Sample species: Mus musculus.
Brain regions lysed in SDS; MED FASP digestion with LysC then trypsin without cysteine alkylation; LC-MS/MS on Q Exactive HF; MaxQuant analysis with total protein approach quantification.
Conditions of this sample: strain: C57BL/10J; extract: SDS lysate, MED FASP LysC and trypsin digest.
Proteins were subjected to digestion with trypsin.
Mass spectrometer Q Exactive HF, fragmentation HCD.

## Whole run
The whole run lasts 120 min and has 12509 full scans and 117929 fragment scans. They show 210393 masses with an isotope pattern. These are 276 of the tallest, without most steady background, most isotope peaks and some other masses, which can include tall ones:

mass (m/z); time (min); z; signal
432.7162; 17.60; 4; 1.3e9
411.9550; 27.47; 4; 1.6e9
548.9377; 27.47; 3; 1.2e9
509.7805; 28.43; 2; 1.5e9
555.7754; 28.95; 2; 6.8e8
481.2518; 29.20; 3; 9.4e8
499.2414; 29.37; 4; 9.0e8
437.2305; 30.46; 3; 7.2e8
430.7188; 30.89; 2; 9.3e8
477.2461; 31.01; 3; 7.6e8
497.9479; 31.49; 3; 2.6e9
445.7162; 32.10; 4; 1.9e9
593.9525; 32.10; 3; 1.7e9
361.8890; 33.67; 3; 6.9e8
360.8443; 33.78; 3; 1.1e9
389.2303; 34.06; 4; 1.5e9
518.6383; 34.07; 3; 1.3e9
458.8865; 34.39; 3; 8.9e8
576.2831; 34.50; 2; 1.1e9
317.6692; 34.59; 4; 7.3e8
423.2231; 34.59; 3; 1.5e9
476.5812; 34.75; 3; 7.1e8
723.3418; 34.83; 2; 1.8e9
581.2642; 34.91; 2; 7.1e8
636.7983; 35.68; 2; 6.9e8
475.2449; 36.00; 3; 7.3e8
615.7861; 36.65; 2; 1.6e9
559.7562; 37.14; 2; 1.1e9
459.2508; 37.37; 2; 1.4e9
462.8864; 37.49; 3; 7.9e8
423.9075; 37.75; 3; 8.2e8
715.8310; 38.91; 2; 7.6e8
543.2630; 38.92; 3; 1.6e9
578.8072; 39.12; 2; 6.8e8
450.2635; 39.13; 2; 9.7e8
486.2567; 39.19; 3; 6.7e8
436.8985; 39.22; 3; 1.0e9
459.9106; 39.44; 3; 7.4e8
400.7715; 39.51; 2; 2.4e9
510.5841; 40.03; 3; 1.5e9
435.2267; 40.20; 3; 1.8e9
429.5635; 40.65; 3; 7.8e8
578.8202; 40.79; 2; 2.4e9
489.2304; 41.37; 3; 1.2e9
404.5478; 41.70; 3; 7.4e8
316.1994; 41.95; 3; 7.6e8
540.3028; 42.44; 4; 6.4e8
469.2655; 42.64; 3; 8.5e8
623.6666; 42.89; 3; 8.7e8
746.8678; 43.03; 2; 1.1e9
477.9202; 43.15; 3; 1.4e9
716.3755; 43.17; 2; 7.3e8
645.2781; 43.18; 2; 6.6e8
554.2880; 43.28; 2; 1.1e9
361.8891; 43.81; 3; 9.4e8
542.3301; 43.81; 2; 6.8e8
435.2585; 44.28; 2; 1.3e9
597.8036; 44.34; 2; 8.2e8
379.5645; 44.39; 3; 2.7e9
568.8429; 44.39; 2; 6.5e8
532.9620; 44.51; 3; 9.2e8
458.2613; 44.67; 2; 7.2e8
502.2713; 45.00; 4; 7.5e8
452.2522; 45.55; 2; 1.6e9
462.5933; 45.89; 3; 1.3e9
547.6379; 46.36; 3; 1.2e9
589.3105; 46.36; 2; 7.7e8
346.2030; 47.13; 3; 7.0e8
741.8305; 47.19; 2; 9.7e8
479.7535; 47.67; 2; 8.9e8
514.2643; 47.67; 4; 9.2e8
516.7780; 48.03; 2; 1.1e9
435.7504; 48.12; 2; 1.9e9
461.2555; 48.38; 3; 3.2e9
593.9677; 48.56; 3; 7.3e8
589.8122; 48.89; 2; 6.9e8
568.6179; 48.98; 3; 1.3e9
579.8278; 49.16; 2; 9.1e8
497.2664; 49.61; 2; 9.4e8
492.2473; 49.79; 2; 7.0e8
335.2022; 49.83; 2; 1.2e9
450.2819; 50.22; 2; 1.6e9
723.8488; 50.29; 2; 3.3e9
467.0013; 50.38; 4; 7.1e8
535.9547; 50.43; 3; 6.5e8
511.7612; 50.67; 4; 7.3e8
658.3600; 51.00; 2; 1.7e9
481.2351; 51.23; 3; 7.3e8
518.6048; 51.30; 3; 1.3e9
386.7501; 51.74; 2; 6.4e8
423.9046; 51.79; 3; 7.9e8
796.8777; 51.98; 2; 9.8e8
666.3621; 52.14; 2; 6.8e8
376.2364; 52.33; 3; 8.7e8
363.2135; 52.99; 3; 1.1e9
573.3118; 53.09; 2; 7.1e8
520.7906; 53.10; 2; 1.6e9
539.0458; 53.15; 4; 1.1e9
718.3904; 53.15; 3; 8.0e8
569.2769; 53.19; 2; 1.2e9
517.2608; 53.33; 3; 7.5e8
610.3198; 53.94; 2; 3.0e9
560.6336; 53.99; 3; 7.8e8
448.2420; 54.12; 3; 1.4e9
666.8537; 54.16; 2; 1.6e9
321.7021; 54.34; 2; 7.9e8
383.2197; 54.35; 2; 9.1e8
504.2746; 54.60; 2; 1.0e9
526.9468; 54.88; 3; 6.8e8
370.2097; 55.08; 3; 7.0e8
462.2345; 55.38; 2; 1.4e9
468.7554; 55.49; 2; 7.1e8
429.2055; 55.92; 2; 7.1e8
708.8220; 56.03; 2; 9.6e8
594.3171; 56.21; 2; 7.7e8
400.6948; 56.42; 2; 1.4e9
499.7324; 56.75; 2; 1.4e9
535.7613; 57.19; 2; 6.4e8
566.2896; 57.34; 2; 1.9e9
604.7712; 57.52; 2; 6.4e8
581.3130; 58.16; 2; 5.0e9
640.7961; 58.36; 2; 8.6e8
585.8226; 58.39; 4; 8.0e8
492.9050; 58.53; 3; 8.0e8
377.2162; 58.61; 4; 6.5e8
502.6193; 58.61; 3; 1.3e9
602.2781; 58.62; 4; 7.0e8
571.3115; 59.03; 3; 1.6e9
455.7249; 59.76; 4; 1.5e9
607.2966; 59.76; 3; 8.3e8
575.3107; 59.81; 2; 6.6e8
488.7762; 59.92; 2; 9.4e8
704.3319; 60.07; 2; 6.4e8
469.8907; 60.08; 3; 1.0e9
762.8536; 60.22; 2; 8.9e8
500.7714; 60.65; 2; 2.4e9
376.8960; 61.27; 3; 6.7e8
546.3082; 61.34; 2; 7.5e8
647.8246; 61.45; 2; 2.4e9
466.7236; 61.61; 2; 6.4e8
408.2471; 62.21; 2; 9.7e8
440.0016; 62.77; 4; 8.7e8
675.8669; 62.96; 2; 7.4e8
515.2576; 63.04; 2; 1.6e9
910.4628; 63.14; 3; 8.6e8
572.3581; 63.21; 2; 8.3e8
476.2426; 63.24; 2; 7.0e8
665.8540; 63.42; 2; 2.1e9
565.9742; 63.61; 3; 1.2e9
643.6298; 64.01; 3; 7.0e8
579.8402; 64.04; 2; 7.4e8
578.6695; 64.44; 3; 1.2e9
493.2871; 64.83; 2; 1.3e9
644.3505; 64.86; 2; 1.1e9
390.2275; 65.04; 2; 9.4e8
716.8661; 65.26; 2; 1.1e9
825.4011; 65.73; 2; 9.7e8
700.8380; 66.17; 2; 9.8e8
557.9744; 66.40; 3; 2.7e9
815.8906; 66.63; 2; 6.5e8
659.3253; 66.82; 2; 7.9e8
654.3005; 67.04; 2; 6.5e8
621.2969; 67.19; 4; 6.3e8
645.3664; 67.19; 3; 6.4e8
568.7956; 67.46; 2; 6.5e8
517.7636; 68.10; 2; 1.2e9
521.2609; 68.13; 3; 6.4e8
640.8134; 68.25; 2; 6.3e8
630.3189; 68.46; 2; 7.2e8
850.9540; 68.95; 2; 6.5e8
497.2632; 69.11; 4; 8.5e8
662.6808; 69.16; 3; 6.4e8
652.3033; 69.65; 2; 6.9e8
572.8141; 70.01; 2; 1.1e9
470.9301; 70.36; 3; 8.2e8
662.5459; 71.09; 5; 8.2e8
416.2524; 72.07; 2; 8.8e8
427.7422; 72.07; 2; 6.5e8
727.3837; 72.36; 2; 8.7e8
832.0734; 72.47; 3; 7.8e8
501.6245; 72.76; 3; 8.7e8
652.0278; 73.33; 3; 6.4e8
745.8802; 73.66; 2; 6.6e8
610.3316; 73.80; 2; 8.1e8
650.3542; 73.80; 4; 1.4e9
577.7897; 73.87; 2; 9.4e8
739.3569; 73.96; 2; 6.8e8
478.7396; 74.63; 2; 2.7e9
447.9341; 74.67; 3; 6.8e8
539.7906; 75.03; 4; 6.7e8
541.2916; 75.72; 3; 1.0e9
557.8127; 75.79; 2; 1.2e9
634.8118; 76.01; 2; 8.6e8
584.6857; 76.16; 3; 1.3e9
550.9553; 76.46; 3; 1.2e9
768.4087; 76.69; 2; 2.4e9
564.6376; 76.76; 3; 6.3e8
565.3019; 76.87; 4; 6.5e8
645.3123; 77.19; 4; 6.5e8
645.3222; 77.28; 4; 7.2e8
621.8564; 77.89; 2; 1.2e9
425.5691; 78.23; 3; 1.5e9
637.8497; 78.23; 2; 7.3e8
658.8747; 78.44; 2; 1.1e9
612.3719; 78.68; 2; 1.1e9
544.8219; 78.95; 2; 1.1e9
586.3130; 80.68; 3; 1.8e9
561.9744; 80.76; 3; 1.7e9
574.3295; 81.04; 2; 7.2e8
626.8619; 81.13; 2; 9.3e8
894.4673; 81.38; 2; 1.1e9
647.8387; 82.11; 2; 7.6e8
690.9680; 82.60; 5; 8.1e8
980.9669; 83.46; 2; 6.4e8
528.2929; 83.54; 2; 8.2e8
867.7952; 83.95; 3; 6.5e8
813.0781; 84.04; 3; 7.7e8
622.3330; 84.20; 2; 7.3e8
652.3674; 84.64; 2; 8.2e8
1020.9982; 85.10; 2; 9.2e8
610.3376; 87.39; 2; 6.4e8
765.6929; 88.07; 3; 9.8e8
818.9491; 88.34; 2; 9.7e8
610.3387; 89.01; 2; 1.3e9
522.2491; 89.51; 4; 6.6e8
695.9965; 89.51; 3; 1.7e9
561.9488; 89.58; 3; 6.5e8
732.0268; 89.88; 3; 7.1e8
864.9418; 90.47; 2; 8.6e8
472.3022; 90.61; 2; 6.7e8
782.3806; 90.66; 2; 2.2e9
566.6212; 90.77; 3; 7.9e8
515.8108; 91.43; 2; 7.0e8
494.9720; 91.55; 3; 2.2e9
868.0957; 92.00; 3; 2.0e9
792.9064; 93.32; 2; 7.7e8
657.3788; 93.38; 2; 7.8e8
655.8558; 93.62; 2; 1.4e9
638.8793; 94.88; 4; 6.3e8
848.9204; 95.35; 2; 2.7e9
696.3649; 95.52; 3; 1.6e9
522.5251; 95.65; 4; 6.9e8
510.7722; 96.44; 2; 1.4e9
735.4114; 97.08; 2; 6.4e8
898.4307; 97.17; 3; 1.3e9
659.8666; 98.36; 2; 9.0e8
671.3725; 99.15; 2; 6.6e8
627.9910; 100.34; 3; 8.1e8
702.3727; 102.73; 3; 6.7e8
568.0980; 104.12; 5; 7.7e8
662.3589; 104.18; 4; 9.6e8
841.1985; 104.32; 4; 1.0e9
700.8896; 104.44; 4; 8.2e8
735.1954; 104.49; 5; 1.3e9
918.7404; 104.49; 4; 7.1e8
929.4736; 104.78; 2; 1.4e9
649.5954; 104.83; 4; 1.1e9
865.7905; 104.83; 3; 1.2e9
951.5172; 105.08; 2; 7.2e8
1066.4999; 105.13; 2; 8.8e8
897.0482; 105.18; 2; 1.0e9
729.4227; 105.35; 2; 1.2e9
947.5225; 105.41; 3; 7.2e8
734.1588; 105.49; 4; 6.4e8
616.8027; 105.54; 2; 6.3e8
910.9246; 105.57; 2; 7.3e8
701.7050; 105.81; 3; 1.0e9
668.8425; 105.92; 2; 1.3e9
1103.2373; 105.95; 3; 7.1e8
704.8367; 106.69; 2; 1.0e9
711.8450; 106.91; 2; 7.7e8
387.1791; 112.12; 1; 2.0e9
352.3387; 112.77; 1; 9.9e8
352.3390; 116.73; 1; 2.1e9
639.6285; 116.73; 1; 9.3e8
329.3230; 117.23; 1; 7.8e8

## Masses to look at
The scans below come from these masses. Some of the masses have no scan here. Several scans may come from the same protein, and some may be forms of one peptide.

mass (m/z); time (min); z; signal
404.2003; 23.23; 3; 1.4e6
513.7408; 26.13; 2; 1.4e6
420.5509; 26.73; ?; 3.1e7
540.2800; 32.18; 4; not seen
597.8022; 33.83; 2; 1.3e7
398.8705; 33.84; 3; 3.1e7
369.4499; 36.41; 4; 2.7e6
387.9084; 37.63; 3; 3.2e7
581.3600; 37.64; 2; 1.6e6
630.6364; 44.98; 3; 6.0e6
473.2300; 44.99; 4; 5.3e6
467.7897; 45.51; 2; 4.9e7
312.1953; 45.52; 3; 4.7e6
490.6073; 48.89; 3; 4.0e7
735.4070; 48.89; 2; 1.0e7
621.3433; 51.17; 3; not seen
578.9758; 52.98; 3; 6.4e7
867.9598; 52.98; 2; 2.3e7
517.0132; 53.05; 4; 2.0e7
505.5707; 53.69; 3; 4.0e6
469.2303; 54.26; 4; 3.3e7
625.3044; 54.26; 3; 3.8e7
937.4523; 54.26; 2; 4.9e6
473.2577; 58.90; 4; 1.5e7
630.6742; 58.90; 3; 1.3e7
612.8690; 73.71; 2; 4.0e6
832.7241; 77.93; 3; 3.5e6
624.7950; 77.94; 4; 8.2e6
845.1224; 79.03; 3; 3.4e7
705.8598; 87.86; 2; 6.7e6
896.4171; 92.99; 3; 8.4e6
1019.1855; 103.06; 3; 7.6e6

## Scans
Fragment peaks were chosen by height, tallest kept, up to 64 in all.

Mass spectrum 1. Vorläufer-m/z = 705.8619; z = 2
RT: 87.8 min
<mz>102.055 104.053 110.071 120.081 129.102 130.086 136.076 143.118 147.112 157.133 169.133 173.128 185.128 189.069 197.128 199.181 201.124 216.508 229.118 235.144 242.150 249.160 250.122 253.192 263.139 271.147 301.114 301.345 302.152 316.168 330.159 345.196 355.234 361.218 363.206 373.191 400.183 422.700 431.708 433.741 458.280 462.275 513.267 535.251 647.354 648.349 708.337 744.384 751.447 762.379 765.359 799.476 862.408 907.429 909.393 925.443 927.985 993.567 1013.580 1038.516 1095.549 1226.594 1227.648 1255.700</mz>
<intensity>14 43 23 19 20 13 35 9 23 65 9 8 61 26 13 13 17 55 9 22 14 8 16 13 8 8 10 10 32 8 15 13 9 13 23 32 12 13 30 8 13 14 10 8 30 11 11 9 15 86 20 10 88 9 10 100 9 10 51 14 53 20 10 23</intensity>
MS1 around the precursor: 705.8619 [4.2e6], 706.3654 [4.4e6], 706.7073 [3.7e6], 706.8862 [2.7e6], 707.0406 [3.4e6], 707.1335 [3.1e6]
Fragment ions: 147.112 -> y1, 250.122 -> y2, 363.206 -> y3, 462.275 -> y4, 647.354 -> y6, 762.379 -> y7, 925.443 -> y8, 1095.549 -> y10, 1226.594 -> y11, 185.128 -> b2, 316.168 -> b3, 373.191 -> b4, 129.102 -> y1-H2O, 130.086 -> y1-NH3, 345.196 -> y3-H2O, 157.133 -> a2, 189.069 -> internal-MG, 301.114 -> internal-N[+0.9840]GQ, 302.152 -> internal-LMG, 400.183 -> internal-N[+0.9840]GQV, 104.053 -> immonium M, 136.076 -> immonium Y
Top candidate: ALMGLYN[+0.9840]GQVLCK
Match probability: 0.99
Lower-ranked matches: none
Protein: Trifunctional enzyme subunit alpha, mitochondrial (Hadha, Q8BMS1)

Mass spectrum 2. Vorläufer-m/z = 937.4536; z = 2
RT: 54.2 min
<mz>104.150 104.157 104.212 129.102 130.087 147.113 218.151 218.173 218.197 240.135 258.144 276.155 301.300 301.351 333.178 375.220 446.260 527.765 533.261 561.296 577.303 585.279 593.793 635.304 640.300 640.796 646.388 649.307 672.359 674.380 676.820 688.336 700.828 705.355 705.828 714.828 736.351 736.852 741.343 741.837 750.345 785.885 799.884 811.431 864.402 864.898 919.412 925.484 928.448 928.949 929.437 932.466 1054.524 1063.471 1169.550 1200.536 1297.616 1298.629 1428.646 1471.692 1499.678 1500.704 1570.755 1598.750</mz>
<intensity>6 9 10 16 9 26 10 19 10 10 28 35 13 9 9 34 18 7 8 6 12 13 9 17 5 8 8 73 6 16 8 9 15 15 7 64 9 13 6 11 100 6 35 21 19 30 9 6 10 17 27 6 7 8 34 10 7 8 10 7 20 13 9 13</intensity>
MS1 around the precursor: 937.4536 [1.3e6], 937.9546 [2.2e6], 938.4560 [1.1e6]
Fragment ions: 147.113 -> y1, 276.155 -> y2, 446.260 -> y4, 577.303 -> y5, 705.355 -> y6, 1063.471 -> y9, 1200.536 -> y10, 375.220 -> b3, 561.296 -> b4, 674.380 -> b5, 811.431 -> b6, 925.484 -> b7, 1054.524 -> b8, 527.765 -> b8++, 1169.550 -> b9, 585.279 -> b9++, 1297.616 -> b10, 649.307 -> b10++, 1428.646 -> b11, 714.828 -> b11++, 1499.678 -> b12, 750.345 -> b12++, 1598.750 -> b13, 799.884 -> b13++, 864.402 -> b14++, 129.102 -> y1-H2O, 130.087 -> y1-NH3, 258.144 -> y2-H2O, 688.336 -> y6-NH3, 640.300 -> b10-H2O++, 640.796 -> b10-NH3++, 705.828 -> b11-H2O++, 741.343 -> b12-H2O++, 741.837 -> b12-NH3++, 1471.692 -> a12, 1570.755 -> a13, 928.448 -> prec-H2O++, 928.949 -> prec-NH3++, 864.898 -> b14++ isotope, 1298.629 -> b10 isotope
Top candidate: AFRWLHNEDQMAVEK
Match probability: 0.99
Lower-ranked matches: none
Protein: Transaldolase (Taldo1, Q93092)

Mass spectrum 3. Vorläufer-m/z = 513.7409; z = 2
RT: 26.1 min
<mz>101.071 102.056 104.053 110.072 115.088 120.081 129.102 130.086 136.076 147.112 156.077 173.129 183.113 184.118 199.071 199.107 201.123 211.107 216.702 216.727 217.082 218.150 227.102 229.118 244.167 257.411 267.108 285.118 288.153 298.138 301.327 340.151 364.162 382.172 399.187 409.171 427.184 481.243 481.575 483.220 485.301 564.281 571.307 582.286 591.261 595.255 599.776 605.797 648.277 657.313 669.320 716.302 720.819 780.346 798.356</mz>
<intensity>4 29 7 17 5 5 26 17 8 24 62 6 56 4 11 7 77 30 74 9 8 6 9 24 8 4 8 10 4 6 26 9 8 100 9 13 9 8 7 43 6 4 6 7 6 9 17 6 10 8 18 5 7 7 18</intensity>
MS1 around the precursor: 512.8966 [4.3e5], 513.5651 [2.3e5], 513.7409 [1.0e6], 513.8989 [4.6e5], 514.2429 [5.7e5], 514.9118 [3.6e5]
Fragment ions: 156.077 -> y1, 285.118 -> y2, 382.172 -> y3, 483.220 -> y4, 582.286 -> y5, 669.320 -> y6, 798.356 -> y7, 229.118 -> b2, 267.108 -> y2-H2O, 364.162 -> y3-H2O, 564.281 -> y5-H2O, 780.346 -> y7-H2O, 211.107 -> b2-H2O, 340.151 -> b3-H2O, 427.184 -> b4-H2O, 102.056 -> a1, 201.123 -> a2, 199.071 -> internal-ES-H2O, 199.107 -> internal-TP, 217.082 -> internal-ES, 227.102 -> internal-PE, 288.153 -> internal-SVT, 110.072 -> immonium H
Top candidate: EVESVTPEH
Match probability: 0.99
Lower-ranked matches: none
Protein: Trifunctional enzyme subunit alpha, mitochondrial (Hadha, Q8BMS1)

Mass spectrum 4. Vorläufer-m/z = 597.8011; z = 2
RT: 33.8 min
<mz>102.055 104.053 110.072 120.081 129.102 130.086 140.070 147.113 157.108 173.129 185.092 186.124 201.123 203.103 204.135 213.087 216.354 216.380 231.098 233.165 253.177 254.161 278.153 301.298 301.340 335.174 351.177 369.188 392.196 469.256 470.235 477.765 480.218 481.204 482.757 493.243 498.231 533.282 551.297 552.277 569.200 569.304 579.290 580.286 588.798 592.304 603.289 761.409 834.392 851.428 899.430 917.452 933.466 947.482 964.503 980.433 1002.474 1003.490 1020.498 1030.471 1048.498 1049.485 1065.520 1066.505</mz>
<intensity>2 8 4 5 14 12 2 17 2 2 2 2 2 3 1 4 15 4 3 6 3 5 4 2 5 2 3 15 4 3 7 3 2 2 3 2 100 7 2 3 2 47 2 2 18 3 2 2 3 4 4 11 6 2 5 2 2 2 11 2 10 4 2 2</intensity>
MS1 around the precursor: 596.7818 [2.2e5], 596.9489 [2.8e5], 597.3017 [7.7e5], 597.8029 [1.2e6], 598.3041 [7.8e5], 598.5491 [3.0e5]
Fragment ions: 147.113 -> y1, 278.153 -> y2, 335.174 -> y3, 392.196 -> y4, 493.243 -> y5, 592.304 -> y6, 851.428 -> y8, 964.503 -> y9, 482.757 -> y9++, 533.282 -> y10++, 231.098 -> b2, 603.289 -> b5, 917.452 -> b9, 1048.498 -> b10, 129.102 -> y1-H2O, 130.086 -> y1-NH3, 834.392 -> y8-NH3, 947.482 -> y9-NH3, 213.087 -> b2-H2O, 899.430 -> b9-H2O, 1030.471 -> b10-H2O, 102.055 -> a1, 203.103 -> a2, 1020.498 -> a10, 588.798 -> prec-H2O++, 104.053 -> immonium M
Top candidate: ETICRVTGGMK
Match probability: 0.99
Lower-ranked matches: none
Protein: Small ribosomal subunit protein uS11 (Rps14, P62264)

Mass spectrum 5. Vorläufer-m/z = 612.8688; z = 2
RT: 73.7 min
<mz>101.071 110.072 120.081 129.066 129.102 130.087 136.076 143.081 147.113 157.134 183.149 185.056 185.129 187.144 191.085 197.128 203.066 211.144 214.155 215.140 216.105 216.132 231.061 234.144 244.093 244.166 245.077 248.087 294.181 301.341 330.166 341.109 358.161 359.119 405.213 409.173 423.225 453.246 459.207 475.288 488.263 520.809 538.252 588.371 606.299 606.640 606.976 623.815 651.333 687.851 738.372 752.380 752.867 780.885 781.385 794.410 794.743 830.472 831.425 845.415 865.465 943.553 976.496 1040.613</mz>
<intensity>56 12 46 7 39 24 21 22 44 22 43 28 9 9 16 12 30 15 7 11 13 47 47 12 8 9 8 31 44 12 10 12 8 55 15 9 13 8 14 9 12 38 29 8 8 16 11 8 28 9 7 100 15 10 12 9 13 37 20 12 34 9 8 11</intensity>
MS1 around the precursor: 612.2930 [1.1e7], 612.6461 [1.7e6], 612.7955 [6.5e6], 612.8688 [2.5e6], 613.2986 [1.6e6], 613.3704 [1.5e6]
Fragment ions: 147.113 -> y1, 234.144 -> y2, 475.288 -> y5, 588.371 -> y6, 830.472 -> y8, 943.553 -> y9, 1040.613 -> y10, 520.809 -> y10++, 185.129 -> b2, 129.102 -> y1-H2O, 130.087 -> y1-NH3, 216.132 -> y2-H2O, 157.134 -> a2, 453.246 -> internal-PINQ, 101.071 -> immonium Q
Top candidate: ALPINQIAAVSK
Match probability: 0.99
Lower-ranked matches: none
Protein: Trifunctional enzyme subunit alpha, mitochondrial (Hadha, Q8BMS1)

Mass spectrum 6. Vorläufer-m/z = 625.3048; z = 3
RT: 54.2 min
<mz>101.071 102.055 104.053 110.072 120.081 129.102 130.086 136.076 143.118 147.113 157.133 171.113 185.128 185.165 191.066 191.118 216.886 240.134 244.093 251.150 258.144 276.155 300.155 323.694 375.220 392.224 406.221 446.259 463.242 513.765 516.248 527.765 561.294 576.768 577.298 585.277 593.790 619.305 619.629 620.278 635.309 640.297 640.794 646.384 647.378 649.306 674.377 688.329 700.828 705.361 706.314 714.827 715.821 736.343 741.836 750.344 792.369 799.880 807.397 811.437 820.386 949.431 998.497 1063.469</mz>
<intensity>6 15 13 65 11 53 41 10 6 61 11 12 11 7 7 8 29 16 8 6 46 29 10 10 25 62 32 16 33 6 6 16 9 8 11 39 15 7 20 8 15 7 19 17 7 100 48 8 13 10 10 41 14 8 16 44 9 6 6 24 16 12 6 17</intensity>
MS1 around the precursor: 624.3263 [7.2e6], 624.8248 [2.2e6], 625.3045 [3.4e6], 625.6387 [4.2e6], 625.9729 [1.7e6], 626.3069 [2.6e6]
The same neutral mass as scan 2, in a different charge state and at about the same time. Recurring here: that scan's b12++, b13++, y1, y2, y4, y5, y6 and y9.
Fragment ions: 147.113 -> y1, 276.155 -> y2, 446.259 -> y4, 577.298 -> y5, 705.361 -> y6, 820.386 -> y7, 949.431 -> y8, 1063.469 -> y9, 561.294 -> b4, 674.377 -> b5, 811.437 -> b6, 406.221 -> b6++, 463.242 -> b7++, 527.765 -> b8++, 585.277 -> b9++, 649.306 -> b10++, 714.827 -> b11++, 750.344 -> b12++, 799.880 -> b13++, 129.102 -> y1-H2O, 130.086 -> y1-NH3, 258.144 -> y2-H2O, 688.329 -> y6-NH3, 576.768 -> b9-NH3++, 640.297 -> b10-H2O++, 640.794 -> b10-NH3++, 706.314 -> b11-NH3++, 741.836 -> b12-NH3++, 191.118 -> a2, 646.384 -> a5, 619.305 -> prec-H2O+++, 619.629 -> prec-NH3+++, 143.118 -> internal-AV-CO, 171.113 -> internal-AV, 244.093 -> internal-NE, 251.150 -> internal-LH, 300.155 -> internal-AVE, 101.071 -> immonium Q, 102.055 -> immonium E, 104.053 -> immonium M, 110.072 -> immonium H, 120.081 -> immonium F
Top candidate: AFRWLHNEDQMAVEK
Match probability: 0.99
Lower-ranked matches: none
Protein: Transaldolase (Taldo1, Q93092)

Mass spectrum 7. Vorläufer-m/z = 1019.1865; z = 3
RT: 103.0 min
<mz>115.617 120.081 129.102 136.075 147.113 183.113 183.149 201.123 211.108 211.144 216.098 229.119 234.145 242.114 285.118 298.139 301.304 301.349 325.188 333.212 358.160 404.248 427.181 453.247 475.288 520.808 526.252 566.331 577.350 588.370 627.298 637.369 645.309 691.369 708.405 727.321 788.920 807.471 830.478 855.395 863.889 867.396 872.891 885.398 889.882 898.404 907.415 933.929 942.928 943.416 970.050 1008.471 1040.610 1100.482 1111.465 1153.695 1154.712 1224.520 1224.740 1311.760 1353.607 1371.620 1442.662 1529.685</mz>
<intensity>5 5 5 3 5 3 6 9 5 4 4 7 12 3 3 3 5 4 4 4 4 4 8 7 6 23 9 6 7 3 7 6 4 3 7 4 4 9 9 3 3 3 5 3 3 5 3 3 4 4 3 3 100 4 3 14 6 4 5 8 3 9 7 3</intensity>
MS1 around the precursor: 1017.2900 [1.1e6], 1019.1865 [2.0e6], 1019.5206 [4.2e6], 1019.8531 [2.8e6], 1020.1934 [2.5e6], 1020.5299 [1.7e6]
Relative to scan 5, this peptide measures about 1830.81 Da heavier. Recurring here: that scan's y1, y2, y5, y6, y8, y10 and y10++.
Fragment ions: 147.113 -> y1, 234.145 -> y2, 333.212 -> y3, 404.248 -> y4, 475.288 -> y5, 588.370 -> y6, 830.478 -> y8, 1040.610 -> y10, 520.808 -> y10++, 1153.695 -> y11, 577.350 -> y11++, 1224.740 -> y12, 1311.760 -> y13, 229.119 -> b2, 358.160 -> b3, 645.309 -> b6, 1008.471 -> b9, 1111.465 -> b10, 1371.620 -> b12, 1442.662 -> b13, 1529.685 -> b14, 872.891 -> b16++, 129.102 -> y1-H2O, 211.108 -> b2-H2O, 427.181 -> b4-H2O, 526.252 -> b5-H2O, 627.298 -> b6-H2O, 1353.607 -> b12-H2O, 863.889 -> b16-H2O++, 907.415 -> b17-H2O++, 942.928 -> b18-H2O++, 943.416 -> b18-NH3++, 201.123 -> a2, 183.149 -> internal-LP-CO, 211.144 -> internal-LP, 216.098 -> internal-NT, 325.188 -> internal-PIN, 453.247 -> internal-PINQ, 566.331 -> internal-PINQI, 637.369 -> internal-PINQIA, 727.321 -> internal-PEHCIF, 120.081 -> immonium F
Top candidate: EVESVTPEHCIFASNTSALPINQIAAVSK
Match probability: 0.99
Lower-ranked matches: none
Protein: Trifunctional enzyme subunit alpha, mitochondrial (Hadha, Q8BMS1)

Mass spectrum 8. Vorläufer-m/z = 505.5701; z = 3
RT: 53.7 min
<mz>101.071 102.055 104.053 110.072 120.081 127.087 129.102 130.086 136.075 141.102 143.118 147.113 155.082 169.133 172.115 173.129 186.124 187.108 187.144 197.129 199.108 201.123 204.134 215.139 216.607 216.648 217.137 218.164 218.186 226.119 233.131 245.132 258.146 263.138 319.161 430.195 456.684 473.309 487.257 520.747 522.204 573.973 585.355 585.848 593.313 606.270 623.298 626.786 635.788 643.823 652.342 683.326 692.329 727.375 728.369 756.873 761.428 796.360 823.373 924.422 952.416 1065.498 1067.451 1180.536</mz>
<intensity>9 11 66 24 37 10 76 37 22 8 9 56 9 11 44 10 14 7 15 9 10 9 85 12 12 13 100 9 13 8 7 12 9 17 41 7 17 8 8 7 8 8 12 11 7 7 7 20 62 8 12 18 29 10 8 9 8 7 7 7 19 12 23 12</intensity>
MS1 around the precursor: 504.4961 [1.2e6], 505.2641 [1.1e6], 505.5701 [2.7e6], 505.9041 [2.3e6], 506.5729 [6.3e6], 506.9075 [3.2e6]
Fragment ions: 147.113 -> y1, 204.134 -> y2, 319.161 -> y3, 606.270 -> y6, 520.747 -> y9++, 635.788 -> y11++, 692.329 -> y12++, 245.132 -> b2, 129.102 -> y1-H2O, 130.086 -> y1-NH3, 186.124 -> y2-H2O, 187.108 -> y2-NH3, 430.195 -> y4-H2O, 626.786 -> y11-H2O++, 683.326 -> y12-H2O++, 217.137 -> a2, 187.144 -> internal-LT-CO, 197.129 -> internal-LT-H2O, 215.139 -> internal-LT, 102.055 -> immonium E, 104.053 -> immonium M, 120.081 -> immonium F
Top candidate: MLTERMFSAEN[+0.9840]GK
Match probability: 0.99
Lower-ranked matches: none
Protein: Transaldolase (Taldo1, Q93092)

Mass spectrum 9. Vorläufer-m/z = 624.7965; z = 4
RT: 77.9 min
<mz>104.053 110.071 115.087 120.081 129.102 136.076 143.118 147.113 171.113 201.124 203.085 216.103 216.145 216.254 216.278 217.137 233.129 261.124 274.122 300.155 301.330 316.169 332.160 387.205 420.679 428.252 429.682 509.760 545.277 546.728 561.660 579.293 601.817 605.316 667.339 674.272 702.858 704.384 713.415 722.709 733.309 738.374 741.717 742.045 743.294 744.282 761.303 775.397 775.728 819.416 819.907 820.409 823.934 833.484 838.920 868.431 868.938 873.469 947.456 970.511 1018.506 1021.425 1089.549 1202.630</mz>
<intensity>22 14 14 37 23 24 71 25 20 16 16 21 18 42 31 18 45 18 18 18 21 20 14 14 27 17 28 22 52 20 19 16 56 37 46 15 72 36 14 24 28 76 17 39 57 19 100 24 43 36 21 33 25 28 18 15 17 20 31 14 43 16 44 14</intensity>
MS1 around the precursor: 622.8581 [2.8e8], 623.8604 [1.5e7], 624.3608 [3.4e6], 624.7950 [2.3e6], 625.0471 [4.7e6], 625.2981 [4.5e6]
Fragment ions: 147.113 -> y1, 605.316 -> y5, 704.384 -> y6, 819.416 -> y7, 1018.506 -> y9, 509.760 -> y9++, 1089.549 -> y10, 545.277 -> y10++, 1202.630 -> y11, 601.817 -> y11++, 667.339 -> y12++, 702.858 -> y13++, 738.374 -> y14++, 819.907 -> y15++, 868.431 -> y16++, 579.293 -> y16+++, 674.272 -> b6, 761.303 -> b7, 429.682 -> b8++, 1021.425 -> b9, 546.728 -> b10++, 129.102 -> y1-H2O, 743.294 -> b7-H2O, 744.282 -> b7-NH3, 420.679 -> b8-H2O++, 733.309 -> a7, 143.118 -> internal-VA-CO, 171.113 -> internal-VA, 203.085 -> internal-AM, 233.129 -> internal-PY-CO, 261.124 -> internal-PY, 274.122 -> internal-AAM, 316.169 -> internal-AML, 332.160 -> internal-PYA, 387.205 -> internal-AAML, 104.053 -> immonium M, 136.076 -> immonium Y, 820.409 -> y15++ isotope, 868.938 -> y16++ isotope
Top candidate: ADRDESSPYAAMLAAQDVAQRCK
Match probability: 0.99
Lower-ranked matches: none
Protein: Small ribosomal subunit protein uS11 (Rps14, P62264)

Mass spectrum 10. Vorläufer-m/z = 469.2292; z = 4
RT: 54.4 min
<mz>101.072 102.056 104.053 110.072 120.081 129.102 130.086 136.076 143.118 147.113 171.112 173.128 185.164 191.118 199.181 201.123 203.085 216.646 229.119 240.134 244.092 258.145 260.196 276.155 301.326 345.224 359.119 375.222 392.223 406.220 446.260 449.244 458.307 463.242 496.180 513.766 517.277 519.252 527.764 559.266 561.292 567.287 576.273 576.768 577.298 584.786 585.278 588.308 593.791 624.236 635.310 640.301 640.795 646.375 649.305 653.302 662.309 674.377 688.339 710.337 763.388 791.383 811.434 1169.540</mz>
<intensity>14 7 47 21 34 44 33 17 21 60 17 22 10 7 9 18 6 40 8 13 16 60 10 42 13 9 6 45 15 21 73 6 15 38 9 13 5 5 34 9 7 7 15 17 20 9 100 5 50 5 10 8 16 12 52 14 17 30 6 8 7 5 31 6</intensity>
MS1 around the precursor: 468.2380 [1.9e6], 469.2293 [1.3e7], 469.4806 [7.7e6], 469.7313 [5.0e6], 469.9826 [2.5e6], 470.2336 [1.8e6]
Same neutral mass as scan 6, at another charge and at about the same time. Recurring here: that scan's b7++, b8++, b9++, b10++, y1, y2, y4 and y5.
Fragment ions: 147.113 -> y1, 276.155 -> y2, 375.222 -> y3, 446.260 -> y4, 577.298 -> y5, 561.292 -> b4, 674.377 -> b5, 811.434 -> b6, 406.220 -> b6++, 463.242 -> b7++, 527.764 -> b8++, 1169.540 -> b9, 585.278 -> b9++, 649.305 -> b10++, 129.102 -> y1-H2O, 130.086 -> y1-NH3, 258.145 -> y2-H2O, 688.339 -> y6-NH3, 519.252 -> b8-NH3++, 576.273 -> b9-H2O++, 576.768 -> b9-NH3++, 640.301 -> b10-H2O++, 640.795 -> b10-NH3++, 191.118 -> a2, 143.118 -> internal-AV-CO, 171.112 -> internal-AV, 201.123 -> internal-VE-CO, 203.085 -> internal-MA, 229.119 -> internal-VE, 244.092 -> internal-NE, 359.119 -> internal-NED, 496.180 -> internal-HNED, 101.072 -> immonium Q, 102.056 -> immonium E, 104.053 -> immonium M, 110.072 -> immonium H, 120.081 -> immonium F
Top candidate: AFRWLHNEDQMAVEK
Match probability: 0.99
Lower-ranked matches: none
Protein: Transaldolase (Taldo1, Q93092)

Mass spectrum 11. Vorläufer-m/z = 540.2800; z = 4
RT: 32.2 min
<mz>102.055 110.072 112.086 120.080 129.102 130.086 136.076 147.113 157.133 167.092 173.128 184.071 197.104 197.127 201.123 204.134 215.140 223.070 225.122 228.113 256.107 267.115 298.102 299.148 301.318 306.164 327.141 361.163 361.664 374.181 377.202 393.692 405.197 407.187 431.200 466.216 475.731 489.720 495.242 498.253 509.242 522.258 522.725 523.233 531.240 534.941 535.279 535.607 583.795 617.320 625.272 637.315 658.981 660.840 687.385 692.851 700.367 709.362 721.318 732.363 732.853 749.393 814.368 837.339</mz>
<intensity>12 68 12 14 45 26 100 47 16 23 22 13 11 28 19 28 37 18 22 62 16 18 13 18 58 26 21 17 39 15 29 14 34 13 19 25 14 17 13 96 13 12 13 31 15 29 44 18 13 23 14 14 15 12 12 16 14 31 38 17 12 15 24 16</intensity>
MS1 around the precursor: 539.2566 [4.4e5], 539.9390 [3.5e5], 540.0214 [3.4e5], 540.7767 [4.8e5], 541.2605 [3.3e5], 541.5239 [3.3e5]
Fragment ions: -
Top candidate: unidentified

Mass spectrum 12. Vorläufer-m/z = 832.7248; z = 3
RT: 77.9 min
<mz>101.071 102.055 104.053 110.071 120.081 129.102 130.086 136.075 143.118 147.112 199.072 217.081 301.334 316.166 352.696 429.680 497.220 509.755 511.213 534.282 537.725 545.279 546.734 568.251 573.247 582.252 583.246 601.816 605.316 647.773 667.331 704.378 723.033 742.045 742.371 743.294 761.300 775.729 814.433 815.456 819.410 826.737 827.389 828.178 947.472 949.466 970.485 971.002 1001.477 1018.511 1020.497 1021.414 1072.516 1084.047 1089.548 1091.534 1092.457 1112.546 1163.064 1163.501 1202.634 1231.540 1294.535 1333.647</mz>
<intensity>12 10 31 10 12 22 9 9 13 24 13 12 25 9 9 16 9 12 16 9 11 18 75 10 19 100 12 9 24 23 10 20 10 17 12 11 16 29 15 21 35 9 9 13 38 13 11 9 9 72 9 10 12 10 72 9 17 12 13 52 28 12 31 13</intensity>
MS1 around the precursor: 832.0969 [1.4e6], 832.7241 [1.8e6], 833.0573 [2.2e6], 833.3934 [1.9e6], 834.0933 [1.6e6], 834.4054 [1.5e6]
The same neutral mass as scan 9, in a different charge state and at about the same time. Shared peaks include scan 9's y7, y9, y9++, y10, y10++, y11, y11++ and y12++.
Fragment ions: 147.112 -> y1, 534.282 -> y4, 605.316 -> y5, 704.378 -> y6, 352.696 -> y6++, 819.410 -> y7, 947.472 -> y8, 1018.511 -> y9, 509.755 -> y9++, 1089.548 -> y10, 545.279 -> y10++, 1202.634 -> y11, 601.816 -> y11++, 1333.647 -> y12, 667.331 -> y12++, 761.300 -> b7, 429.680 -> b8++, 1021.414 -> b9, 511.213 -> b9++, 1092.457 -> b10, 546.734 -> b10++, 1163.501 -> b11, 582.252 -> b11++, 1294.535 -> b12, 647.773 -> b12++, 129.102 -> y1-H2O, 130.086 -> y1-NH3, 1001.477 -> y9-NH3, 1072.516 -> y10-NH3, 743.294 -> b7-H2O, 537.725 -> b10-H2O++, 573.247 -> b11-H2O++, 826.737 -> prec-H2O+++, 199.072 -> internal-ES-H2O, 217.081 -> internal-ES, 316.166 -> internal-AML, 101.071 -> immonium Q, 102.055 -> immonium E, 104.053 -> immonium M, 136.075 -> immonium Y
Top candidate: ADRDESSPYAAMLAAQDVAQRCK
Match probability: 0.99
Lower-ranked matches: none
Protein: Small ribosomal subunit protein uS11 (Rps14, P62264)

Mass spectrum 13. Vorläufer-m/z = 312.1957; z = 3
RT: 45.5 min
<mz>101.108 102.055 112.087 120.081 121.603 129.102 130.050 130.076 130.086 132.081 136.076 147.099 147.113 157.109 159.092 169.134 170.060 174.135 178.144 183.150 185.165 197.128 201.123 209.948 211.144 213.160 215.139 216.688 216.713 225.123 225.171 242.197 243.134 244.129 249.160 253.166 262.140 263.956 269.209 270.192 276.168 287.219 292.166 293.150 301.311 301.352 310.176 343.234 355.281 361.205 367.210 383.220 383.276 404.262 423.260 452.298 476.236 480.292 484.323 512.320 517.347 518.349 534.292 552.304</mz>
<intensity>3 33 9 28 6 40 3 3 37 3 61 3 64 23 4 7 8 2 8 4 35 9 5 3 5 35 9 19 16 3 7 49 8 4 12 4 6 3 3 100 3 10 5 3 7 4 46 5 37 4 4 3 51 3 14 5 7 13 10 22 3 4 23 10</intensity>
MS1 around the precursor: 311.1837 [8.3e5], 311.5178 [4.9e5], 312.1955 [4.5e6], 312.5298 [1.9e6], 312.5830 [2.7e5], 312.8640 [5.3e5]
Fragment ions: 147.113 -> y1, 310.176 -> y2, 423.260 -> y3, 552.304 -> y4, 270.192 -> b2, 383.276 -> b3, 512.320 -> b4, 129.102 -> y1-H2O, 130.086 -> y1-NH3, 292.166 -> y2-H2O, 293.150 -> y2-NH3, 534.292 -> y4-H2O, 253.166 -> b2-NH3, 242.197 -> a2, 355.281 -> a3, 484.323 -> a4, 215.139 -> internal-IE-CO, 225.123 -> internal-IE-H2O, 243.134 -> internal-IE, 101.108 -> immonium K, 102.055 -> immonium E, 112.087 -> immonium R-NH3, 136.076 -> immonium Y
Top candidate: RLIELYK
Match probability: 0.98
Lower-ranked matches: none
Protein: Transaldolase (Taldo1, Q93092)

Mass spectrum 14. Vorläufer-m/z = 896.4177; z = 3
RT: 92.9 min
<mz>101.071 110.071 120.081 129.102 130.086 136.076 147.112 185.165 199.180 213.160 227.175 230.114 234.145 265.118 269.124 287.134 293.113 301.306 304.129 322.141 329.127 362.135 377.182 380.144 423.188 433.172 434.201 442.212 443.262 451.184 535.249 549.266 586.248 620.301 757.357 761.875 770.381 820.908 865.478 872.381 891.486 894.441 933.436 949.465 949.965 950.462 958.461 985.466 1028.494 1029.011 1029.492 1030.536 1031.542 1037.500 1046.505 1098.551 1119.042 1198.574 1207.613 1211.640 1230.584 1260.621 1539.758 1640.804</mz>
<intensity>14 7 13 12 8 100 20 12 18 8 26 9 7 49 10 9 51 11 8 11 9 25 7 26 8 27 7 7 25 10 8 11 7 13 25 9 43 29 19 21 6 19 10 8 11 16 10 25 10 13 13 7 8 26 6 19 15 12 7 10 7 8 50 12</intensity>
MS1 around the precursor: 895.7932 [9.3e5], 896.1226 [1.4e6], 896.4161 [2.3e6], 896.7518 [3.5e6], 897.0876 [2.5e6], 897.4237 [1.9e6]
Fragment ions: 147.112 -> y1, 234.145 -> y2, 549.266 -> y5, 620.301 -> y6, 757.357 -> y7, 872.381 -> y8, 985.466 -> y9, 1098.551 -> y10, 1211.640 -> y11, 1539.758 -> y14, 770.381 -> y14++, 1640.804 -> y15, 820.908 -> y15++, 894.441 -> y16++, 958.461 -> y17++, 1037.500 -> y19++, 1119.042 -> y20++, 293.113 -> b2, 380.144 -> b3, 451.184 -> b4, 129.102 -> y1-H2O, 130.086 -> y1-NH3, 761.875 -> y14-NH3++, 949.465 -> y17-H2O++, 949.965 -> y17-NH3++, 1028.494 -> y19-H2O++, 362.135 -> b3-H2O, 433.172 -> b4-H2O, 265.118 -> a2, 423.188 -> a4, 199.180 -> internal-LL-CO, 227.175 -> internal-LL, 230.114 -> internal-TQ, 269.124 -> internal-GTQ-H2O, 287.134 -> internal-GTQ, 304.129 -> internal-SAY-H2O, 322.141 -> internal-SAY, 329.127 -> internal-PCQ, 377.182 -> internal-TQF, 434.201 -> internal-GTQF, 442.212 -> internal-PCQL, 101.071 -> immonium Q, 110.071 -> immonium H, 120.081 -> immonium F, 136.076 -> immonium Y, 950.462 -> y17-NH3++ isotope
Top candidate: YESAYGTQFTPCQLLLDHANNSSK
Match probability: 0.99
Lower-ranked matches: none
Protein: Trifunctional enzyme subunit alpha, mitochondrial (Hadha, Q8BMS1)

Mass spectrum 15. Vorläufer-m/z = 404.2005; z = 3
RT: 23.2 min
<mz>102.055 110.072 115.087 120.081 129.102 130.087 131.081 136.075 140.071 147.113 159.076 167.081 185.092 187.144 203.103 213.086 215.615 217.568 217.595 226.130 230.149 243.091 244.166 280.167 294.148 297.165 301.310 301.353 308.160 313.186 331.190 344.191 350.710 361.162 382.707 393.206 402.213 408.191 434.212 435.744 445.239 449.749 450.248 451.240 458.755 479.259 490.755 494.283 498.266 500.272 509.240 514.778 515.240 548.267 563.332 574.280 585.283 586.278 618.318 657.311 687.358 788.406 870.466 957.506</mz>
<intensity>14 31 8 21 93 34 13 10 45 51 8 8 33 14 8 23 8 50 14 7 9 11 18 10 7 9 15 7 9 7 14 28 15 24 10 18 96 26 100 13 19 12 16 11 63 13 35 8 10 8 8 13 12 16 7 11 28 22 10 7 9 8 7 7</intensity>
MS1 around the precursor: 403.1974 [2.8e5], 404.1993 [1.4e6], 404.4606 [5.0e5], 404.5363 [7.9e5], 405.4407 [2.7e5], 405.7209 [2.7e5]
Relative to scan 4, this peptide measures about 15.99 Da heavier. Recurring here: that scan's y1. Moved by the same mass, divided by the ion's charge: scan 4's y2 to 294.148, y4 to 408.191, y5 to 509.240, y9++ to 490.755.
Fragment ions: 147.113 -> y1, 294.148 -> y2, 408.191 -> y4, 509.240 -> y5, 382.707 -> y7++, 434.212 -> y8++, 490.755 -> y9++, 129.102 -> y1-H2O, 130.087 -> y1-NH3, 230.149 -> y2-CH4SO, 344.191 -> y4-CH4SO, 445.239 -> y5-CH4SO, 350.710 -> y7-CH4SO++, 402.213 -> y8-CH4SO++, 458.755 -> y9-CH4SO++, 213.086 -> b2-H2O, 585.283 -> b5-H2O, 393.206 -> b7-H2O++, 102.055 -> a1, 203.103 -> a2
Top candidate: ETICRVTGGM[+15.9949]K
Match probability: 0.99
Lower-ranked matches: none
Protein: Small ribosomal subunit protein uS11 (Rps14, P62264)
Apparently also in the isolation window: RM[+15.9949]GPGAASGGERPNLK [z=4] - 515.240 -> b5, 586.278 -> b6, 657.311 -> b7, 957.506 -> y9

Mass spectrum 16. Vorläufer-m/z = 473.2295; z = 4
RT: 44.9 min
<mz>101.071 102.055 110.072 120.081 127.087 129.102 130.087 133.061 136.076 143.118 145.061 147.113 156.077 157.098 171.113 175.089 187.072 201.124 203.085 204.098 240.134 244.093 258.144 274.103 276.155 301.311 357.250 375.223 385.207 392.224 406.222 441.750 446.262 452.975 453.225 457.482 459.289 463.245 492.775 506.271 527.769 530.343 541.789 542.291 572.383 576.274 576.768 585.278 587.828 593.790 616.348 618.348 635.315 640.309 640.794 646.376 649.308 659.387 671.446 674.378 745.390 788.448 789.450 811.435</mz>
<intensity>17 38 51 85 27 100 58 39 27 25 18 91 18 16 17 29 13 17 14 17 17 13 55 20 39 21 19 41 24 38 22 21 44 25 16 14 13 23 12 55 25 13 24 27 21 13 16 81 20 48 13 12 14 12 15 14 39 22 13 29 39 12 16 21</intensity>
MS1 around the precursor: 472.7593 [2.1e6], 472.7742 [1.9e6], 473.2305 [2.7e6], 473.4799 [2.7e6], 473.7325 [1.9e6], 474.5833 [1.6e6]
Against scan 2, the neutral mass is about 16.00 Da heavier. Shared peaks include scan 2's b5, b6, b8++, b9++, b10++, y1, y2 and y4.
Fragment ions: 147.113 -> y1, 276.155 -> y2, 375.223 -> y3, 446.262 -> y4, 674.378 -> b5, 811.435 -> b6, 406.222 -> b6++, 463.245 -> b7++, 527.769 -> b8++, 585.278 -> b9++, 649.308 -> b10++, 129.102 -> y1-H2O, 130.087 -> y1-NH3, 258.144 -> y2-H2O, 576.274 -> y5-NH3, 576.768 -> b9-NH3++, 640.309 -> b10-H2O++, 640.794 -> b10-NH3++, 143.118 -> internal-AV-CO, 171.113 -> internal-AV, 244.093 -> internal-NE, 101.071 -> immonium Q, 102.055 -> immonium E, 110.072 -> immonium H, 120.081 -> immonium F
Top candidate: AFRWLHNEDQM[+15.9949]AVEK
Match probability: 0.99
Lower-ranked matches: none
Protein: Transaldolase (Taldo1, Q93092)

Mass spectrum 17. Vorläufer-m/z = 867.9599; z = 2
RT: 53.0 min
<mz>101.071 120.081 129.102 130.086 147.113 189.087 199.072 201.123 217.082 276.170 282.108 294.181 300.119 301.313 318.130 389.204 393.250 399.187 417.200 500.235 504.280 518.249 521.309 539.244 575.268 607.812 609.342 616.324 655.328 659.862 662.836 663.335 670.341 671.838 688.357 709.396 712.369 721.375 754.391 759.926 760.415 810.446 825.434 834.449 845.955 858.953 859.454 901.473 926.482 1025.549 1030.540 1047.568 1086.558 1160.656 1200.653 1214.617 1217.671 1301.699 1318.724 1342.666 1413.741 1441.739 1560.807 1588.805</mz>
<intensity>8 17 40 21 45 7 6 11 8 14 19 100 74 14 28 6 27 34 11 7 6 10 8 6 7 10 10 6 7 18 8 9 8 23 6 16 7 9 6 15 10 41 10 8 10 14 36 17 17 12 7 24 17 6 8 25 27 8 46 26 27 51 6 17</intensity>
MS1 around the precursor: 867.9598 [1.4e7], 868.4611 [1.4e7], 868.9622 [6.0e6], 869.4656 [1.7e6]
Fragment ions: 147.113 -> y1, 294.181 -> y2, 393.250 -> y3, 521.309 -> y4, 834.449 -> y7, 1047.568 -> y9, 1160.656 -> y10, 1217.671 -> y11, 609.342 -> y11++, 1318.724 -> y12, 659.862 -> y12++, 709.396 -> y13++, 759.926 -> y14++, 810.446 -> y15++, 217.082 -> b2, 318.130 -> b3, 417.200 -> b4, 518.249 -> b5, 575.268 -> b6, 688.357 -> b7, 901.473 -> b9, 1086.558 -> b11, 1214.617 -> b12, 607.812 -> b12++, 1342.666 -> b13, 671.838 -> b13++, 1441.739 -> b14, 721.375 -> b14++, 1588.805 -> b15, 129.102 -> y1-H2O, 130.086 -> y1-NH3, 276.170 -> y2-H2O, 504.280 -> y4-NH3, 1030.540 -> y9-NH3, 1200.653 -> y11-NH3, 1301.699 -> y12-NH3, 199.072 -> b2-H2O, 300.119 -> b3-H2O, 399.187 -> b4-H2O, 500.235 -> b5-H2O, 670.341 -> b7-H2O, 662.836 -> b13-H2O++, 663.335 -> b13-NH3++, 712.369 -> b14-H2O++, 189.087 -> a2, 389.204 -> a4, 1413.741 -> a14, 1560.807 -> a15, 858.953 -> prec-H2O++, 859.454 -> prec-NH3++, 201.123 -> internal-TV, 101.071 -> immonium Q, 120.081 -> immonium F
Top candidate: DTTVTGLGRGQQQVFK
Match probability: 0.99
Lower-ranked matches: none
Protein: Trifunctional enzyme subunit alpha, mitochondrial (Hadha, Q8BMS1)

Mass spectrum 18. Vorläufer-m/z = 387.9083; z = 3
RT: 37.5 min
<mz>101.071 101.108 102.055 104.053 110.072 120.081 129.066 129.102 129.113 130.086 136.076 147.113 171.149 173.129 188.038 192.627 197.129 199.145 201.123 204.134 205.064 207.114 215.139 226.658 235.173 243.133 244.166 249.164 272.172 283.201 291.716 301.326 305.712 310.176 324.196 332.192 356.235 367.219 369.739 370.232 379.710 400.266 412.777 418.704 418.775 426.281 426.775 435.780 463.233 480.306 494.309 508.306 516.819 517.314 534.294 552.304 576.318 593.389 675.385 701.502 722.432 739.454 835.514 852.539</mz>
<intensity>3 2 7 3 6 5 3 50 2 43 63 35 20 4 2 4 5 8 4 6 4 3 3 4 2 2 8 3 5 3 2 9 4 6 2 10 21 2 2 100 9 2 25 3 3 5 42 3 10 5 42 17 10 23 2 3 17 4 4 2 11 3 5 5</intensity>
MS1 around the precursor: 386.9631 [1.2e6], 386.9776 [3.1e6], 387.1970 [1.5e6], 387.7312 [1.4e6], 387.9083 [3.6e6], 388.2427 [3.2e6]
Relative to scan 13, the neutral mass is about 227.14 Da heavier. Shared peaks include that scan's y1, y2 and y4. Moved by the same mass: scan 13's b4 to 739.454 (b6 here).
Fragment ions: 147.113 -> y1, 310.176 -> y2, 552.304 -> y4, 192.627 -> b3++, 305.712 -> b5++, 739.454 -> b6, 370.232 -> b6++, 852.539 -> b7, 426.775 -> b7++, 508.306 -> b8++, 129.102 -> y1-H2O, 130.086 -> y1-NH3, 534.294 -> y4-H2O, 324.196 -> y5-H2O++, 367.219 -> b3-NH3, 480.306 -> b4-NH3, 593.389 -> b5-NH3, 722.432 -> b6-NH3, 835.514 -> b7-NH3, 215.139 -> internal-IE-CO, 243.133 -> internal-IE, 101.108 -> immonium K, 102.055 -> immonium E, 129.113 -> immonium R, 136.076 -> immonium Y
Top candidate: ARRLIELYK
Match probability: 0.99
Lower-ranked matches: none
Protein: Transaldolase (Taldo1, Q93092)

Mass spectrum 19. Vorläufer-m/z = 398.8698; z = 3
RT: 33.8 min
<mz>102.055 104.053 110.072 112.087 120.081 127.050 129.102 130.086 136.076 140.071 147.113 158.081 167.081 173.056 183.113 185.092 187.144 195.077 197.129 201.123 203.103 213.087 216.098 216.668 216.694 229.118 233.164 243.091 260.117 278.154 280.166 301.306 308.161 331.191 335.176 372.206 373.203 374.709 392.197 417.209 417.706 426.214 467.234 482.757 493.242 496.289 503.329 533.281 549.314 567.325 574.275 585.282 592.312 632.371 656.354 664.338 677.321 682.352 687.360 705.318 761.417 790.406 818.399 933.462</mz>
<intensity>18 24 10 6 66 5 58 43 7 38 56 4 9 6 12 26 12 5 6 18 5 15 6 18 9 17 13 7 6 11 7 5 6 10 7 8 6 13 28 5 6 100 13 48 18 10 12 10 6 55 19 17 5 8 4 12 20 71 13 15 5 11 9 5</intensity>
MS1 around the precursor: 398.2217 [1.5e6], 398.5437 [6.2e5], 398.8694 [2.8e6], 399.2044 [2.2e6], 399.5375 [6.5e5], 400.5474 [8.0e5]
Same neutral mass as scan 4, in a different charge state and at about the same time. Shared peaks include scan 4's y1, y2, y3, y4, y5, y6, y9++ and y10++.
Fragment ions: 147.113 -> y1, 278.154 -> y2, 335.176 -> y3, 392.197 -> y4, 493.242 -> y5, 592.312 -> y6, 374.709 -> y7++, 426.214 -> y8++, 482.757 -> y9++, 533.281 -> y10++, 129.102 -> y1-H2O, 130.086 -> y1-NH3, 417.209 -> y8-H2O++, 417.706 -> y8-NH3++, 213.087 -> b2-H2O, 585.282 -> b5-H2O, 102.055 -> a1, 203.103 -> a2, 216.098 -> internal-TGG, 373.203 -> internal-ICR, 104.053 -> immonium M, 112.087 -> immonium R-NH3
Top candidate: ETICRVTGGMK
Match probability: 0.99
Lower-ranked matches: none
Protein: Small ribosomal subunit protein uS11 (Rps14, P62264)
Apparently also in the isolation window: FLGDEETVRK [z=3] - 503.329 -> y4, 632.371 -> y5, 761.417 -> y6, 933.462 -> y8

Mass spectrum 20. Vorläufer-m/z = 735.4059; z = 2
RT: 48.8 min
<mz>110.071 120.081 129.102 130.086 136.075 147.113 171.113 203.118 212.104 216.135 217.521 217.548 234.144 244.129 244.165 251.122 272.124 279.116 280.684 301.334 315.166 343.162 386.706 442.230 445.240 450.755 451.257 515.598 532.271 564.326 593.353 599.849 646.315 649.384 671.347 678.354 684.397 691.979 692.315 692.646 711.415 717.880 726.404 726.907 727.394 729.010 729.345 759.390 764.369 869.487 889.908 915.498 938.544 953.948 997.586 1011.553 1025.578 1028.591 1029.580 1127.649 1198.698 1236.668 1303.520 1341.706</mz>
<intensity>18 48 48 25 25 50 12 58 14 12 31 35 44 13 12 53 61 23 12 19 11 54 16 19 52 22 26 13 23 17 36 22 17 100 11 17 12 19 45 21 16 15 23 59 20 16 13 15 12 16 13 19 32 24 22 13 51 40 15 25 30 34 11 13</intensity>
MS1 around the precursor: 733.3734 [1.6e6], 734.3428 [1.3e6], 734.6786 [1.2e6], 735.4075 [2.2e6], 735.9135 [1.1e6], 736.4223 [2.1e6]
Fragment ions: 147.113 -> y1, 234.144 -> y2, 445.240 -> y4, 532.271 -> y5, 646.315 -> y6, 915.498 -> y8, 1028.591 -> y9, 1127.649 -> y10, 564.326 -> y10++, 1198.698 -> y11, 599.849 -> y11++, 649.384 -> y12++, 272.124 -> b3, 343.162 -> b4, 442.230 -> b5, 711.415 -> b7, 938.544 -> b9, 1025.578 -> b10, 1236.668 -> b12, 129.102 -> y1-H2O, 130.086 -> y1-NH3, 216.135 -> y2-H2O, 1011.553 -> y9-NH3, 244.129 -> a3, 315.166 -> a4, 726.404 -> prec-H2O++, 171.113 -> internal-VA, 212.104 -> internal-PN
Top candidate: GDVAVIRINSPNSK
Match probability: 0.99
Lower-ranked matches: none
Protein: Trifunctional enzyme subunit alpha, mitochondrial (Hadha, Q8BMS1)

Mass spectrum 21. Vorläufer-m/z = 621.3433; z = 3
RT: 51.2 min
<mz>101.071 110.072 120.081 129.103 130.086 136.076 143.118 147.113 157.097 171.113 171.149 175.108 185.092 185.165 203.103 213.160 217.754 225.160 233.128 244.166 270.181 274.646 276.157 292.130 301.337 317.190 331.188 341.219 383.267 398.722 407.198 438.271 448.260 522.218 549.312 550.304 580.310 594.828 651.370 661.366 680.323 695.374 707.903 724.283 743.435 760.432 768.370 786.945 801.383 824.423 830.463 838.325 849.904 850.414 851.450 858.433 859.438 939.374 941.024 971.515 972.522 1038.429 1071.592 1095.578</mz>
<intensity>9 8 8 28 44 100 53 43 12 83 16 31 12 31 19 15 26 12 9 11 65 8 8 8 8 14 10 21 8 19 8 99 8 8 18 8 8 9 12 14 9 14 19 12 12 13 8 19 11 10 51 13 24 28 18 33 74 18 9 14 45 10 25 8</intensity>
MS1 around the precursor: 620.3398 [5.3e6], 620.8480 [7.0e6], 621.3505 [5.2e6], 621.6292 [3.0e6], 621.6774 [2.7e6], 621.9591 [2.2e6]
Fragment ions: 147.113 -> y1, 580.310 -> y5, 594.828 -> y10++, 651.370 -> y11++, 743.435 -> y13++, 786.945 -> y14++, 203.103 -> b2, 129.103 -> y1-H2O, 130.086 -> y1-NH3, 185.092 -> b2-H2O, 175.108 -> a2, 110.072 -> immonium H, 136.076 -> immonium Y
Top candidate: TTSSALLTRTHINYGVK
Match probability: 0.95
Lower-ranked matches: none
Protein: Trifunctional enzyme subunit alpha, mitochondrial (Hadha, Q8BMS1)

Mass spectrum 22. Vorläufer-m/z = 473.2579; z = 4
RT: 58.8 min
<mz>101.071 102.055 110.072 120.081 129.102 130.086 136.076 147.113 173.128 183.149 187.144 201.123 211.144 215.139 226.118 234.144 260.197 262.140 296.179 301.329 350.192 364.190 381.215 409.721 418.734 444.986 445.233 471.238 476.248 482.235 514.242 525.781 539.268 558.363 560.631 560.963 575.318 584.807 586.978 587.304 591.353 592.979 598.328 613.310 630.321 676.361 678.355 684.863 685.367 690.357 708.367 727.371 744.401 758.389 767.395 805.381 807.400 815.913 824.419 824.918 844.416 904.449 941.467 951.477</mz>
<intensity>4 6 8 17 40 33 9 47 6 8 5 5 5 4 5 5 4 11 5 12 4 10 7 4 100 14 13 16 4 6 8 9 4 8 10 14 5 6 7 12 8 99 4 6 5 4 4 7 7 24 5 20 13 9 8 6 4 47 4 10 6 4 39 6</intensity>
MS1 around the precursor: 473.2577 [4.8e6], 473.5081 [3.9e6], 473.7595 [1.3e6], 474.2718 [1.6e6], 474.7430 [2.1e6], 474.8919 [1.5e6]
Fragment ions: 147.113 -> y1, 262.140 -> y2, 418.734 -> y7++, 476.248 -> y8++, 525.781 -> y9++, 560.631 -> y15+++, 592.979 -> y16+++, 444.986 -> y16++++, 211.144 -> b2, 129.102 -> y1-H2O, 130.086 -> y1-NH3, 183.149 -> a2, 173.128 -> internal-LS-CO, 201.123 -> internal-LS, 598.328 -> internal-PGRVST, 102.055 -> immonium E, 120.081 -> immonium F, 445.233 -> y16++++ isotope, 560.963 -> y15+++ isotope
Top candidate: IPGRVSTEVDARLSFDK
Match probability: 0.90
Lower-ranked matches: none
Protein: Transaldolase (Taldo1, Q93092)

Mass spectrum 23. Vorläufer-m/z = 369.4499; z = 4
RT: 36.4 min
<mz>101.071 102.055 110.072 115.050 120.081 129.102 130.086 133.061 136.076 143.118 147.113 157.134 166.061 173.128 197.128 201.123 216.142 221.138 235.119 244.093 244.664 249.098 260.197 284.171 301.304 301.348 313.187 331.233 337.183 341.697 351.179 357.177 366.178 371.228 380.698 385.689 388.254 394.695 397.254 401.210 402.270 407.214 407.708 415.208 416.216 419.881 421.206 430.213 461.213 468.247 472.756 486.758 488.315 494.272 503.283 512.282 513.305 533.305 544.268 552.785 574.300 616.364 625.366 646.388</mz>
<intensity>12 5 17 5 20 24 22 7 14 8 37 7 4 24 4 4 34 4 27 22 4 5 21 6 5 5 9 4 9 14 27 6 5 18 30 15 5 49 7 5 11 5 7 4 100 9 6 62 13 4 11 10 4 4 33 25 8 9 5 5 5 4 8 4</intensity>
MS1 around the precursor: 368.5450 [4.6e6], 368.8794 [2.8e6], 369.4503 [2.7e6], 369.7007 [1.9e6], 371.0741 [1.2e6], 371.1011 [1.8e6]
Fragment ions: 147.113 -> y1, 260.197 -> y2, 388.254 -> y3, 503.283 -> y4, 616.364 -> y5, 221.138 -> b3++, 351.179 -> b5++, 394.695 -> b6++, 430.213 -> b7++, 486.758 -> b8++, 544.268 -> b9++, 129.102 -> y1-H2O, 130.086 -> y1-NH3, 371.228 -> y3-NH3, 385.689 -> b6-H2O++, 421.206 -> b7-H2O++, 357.177 -> internal-LDQ, 101.071 -> immonium Q, 102.055 -> immonium E
Top candidate: RQRMESALDQLK
Match probability: 0.99
Lower-ranked matches: none
Protein: Transaldolase (Taldo1, Q93092)

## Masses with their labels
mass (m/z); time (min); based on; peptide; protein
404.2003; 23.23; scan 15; ETICRVTGGM[+15.9949]K; Rps14
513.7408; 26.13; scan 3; EVESVTPEH; Hadha
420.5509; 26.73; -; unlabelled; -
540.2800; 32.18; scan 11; unlabelled; -
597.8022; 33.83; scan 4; ETICRVTGGMK; Rps14
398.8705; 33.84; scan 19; ETICRVTGGMK; Rps14
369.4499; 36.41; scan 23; RQRMESALDQLK; Taldo1
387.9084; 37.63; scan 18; ARRLIELYK; Taldo1
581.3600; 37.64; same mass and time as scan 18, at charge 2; ARRLIELYK; Taldo1
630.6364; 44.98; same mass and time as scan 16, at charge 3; AFRWLHNEDQM[+15.9949]AVEK; Taldo1
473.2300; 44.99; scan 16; AFRWLHNEDQM[+15.9949]AVEK; Taldo1
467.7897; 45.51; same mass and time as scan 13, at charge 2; RLIELYK; Taldo1
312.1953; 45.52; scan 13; RLIELYK; Taldo1
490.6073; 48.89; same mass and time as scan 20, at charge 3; GDVAVIRINSPNSK; Hadha
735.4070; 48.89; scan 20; GDVAVIRINSPNSK; Hadha
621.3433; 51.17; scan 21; TTSSALLTRTHINYGVK; Hadha
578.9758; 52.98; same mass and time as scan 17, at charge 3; DTTVTGLGRGQQQVFK; Hadha
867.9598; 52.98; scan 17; DTTVTGLGRGQQQVFK; Hadha
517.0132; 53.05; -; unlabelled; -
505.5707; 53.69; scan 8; MLTERMFSAEN[+0.9840]GK; Taldo1
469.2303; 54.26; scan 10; AFRWLHNEDQMAVEK; Taldo1
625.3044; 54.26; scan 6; AFRWLHNEDQMAVEK; Taldo1
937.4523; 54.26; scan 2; AFRWLHNEDQMAVEK; Taldo1
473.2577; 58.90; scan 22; IPGRVSTEVDARLSFDK; Taldo1
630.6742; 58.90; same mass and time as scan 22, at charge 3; IPGRVSTEVDARLSFDK; Taldo1
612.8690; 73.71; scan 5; ALPINQIAAVSK; Hadha
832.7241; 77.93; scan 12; ADRDESSPYAAMLAAQDVAQRCK; Rps14
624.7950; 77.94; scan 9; ADRDESSPYAAMLAAQDVAQRCK; Rps14
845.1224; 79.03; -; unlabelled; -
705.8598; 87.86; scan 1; ALMGLYN[+0.9840]GQVLCK; Hadha
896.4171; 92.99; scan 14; YESAYGTQFTPCQLLLDHANNSSK; Hadha
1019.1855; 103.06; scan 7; EVESVTPEHCIFASNTSALPINQIAAVSK; Hadha

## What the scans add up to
- Scans 1, 3, 5, 7, 14, 17, 20 and 21: 8 peptides of Trifunctional enzyme subunit alpha, mitochondrial (Hadha, Q8BMS1). These scans cover residues 30-60, 338-350, 391-406, 461-489 and 736-759 of its 763 residues.
- Scans 2, 6, 8, 10, 13, 16, 18, 22 and 23: 6 peptides of Transaldolase (Taldo1, Q93092). These scans cover residues 8-19, 99-115, 122-130, 293-307 and 325-337 of its 337 residues.
- Scans 4, 9, 12, 15 and 19: 2 peptides of Small ribosomal subunit protein uS11 (Rps14, P62264). These scans cover residues 51-61 and 64-86 of its 151 residues.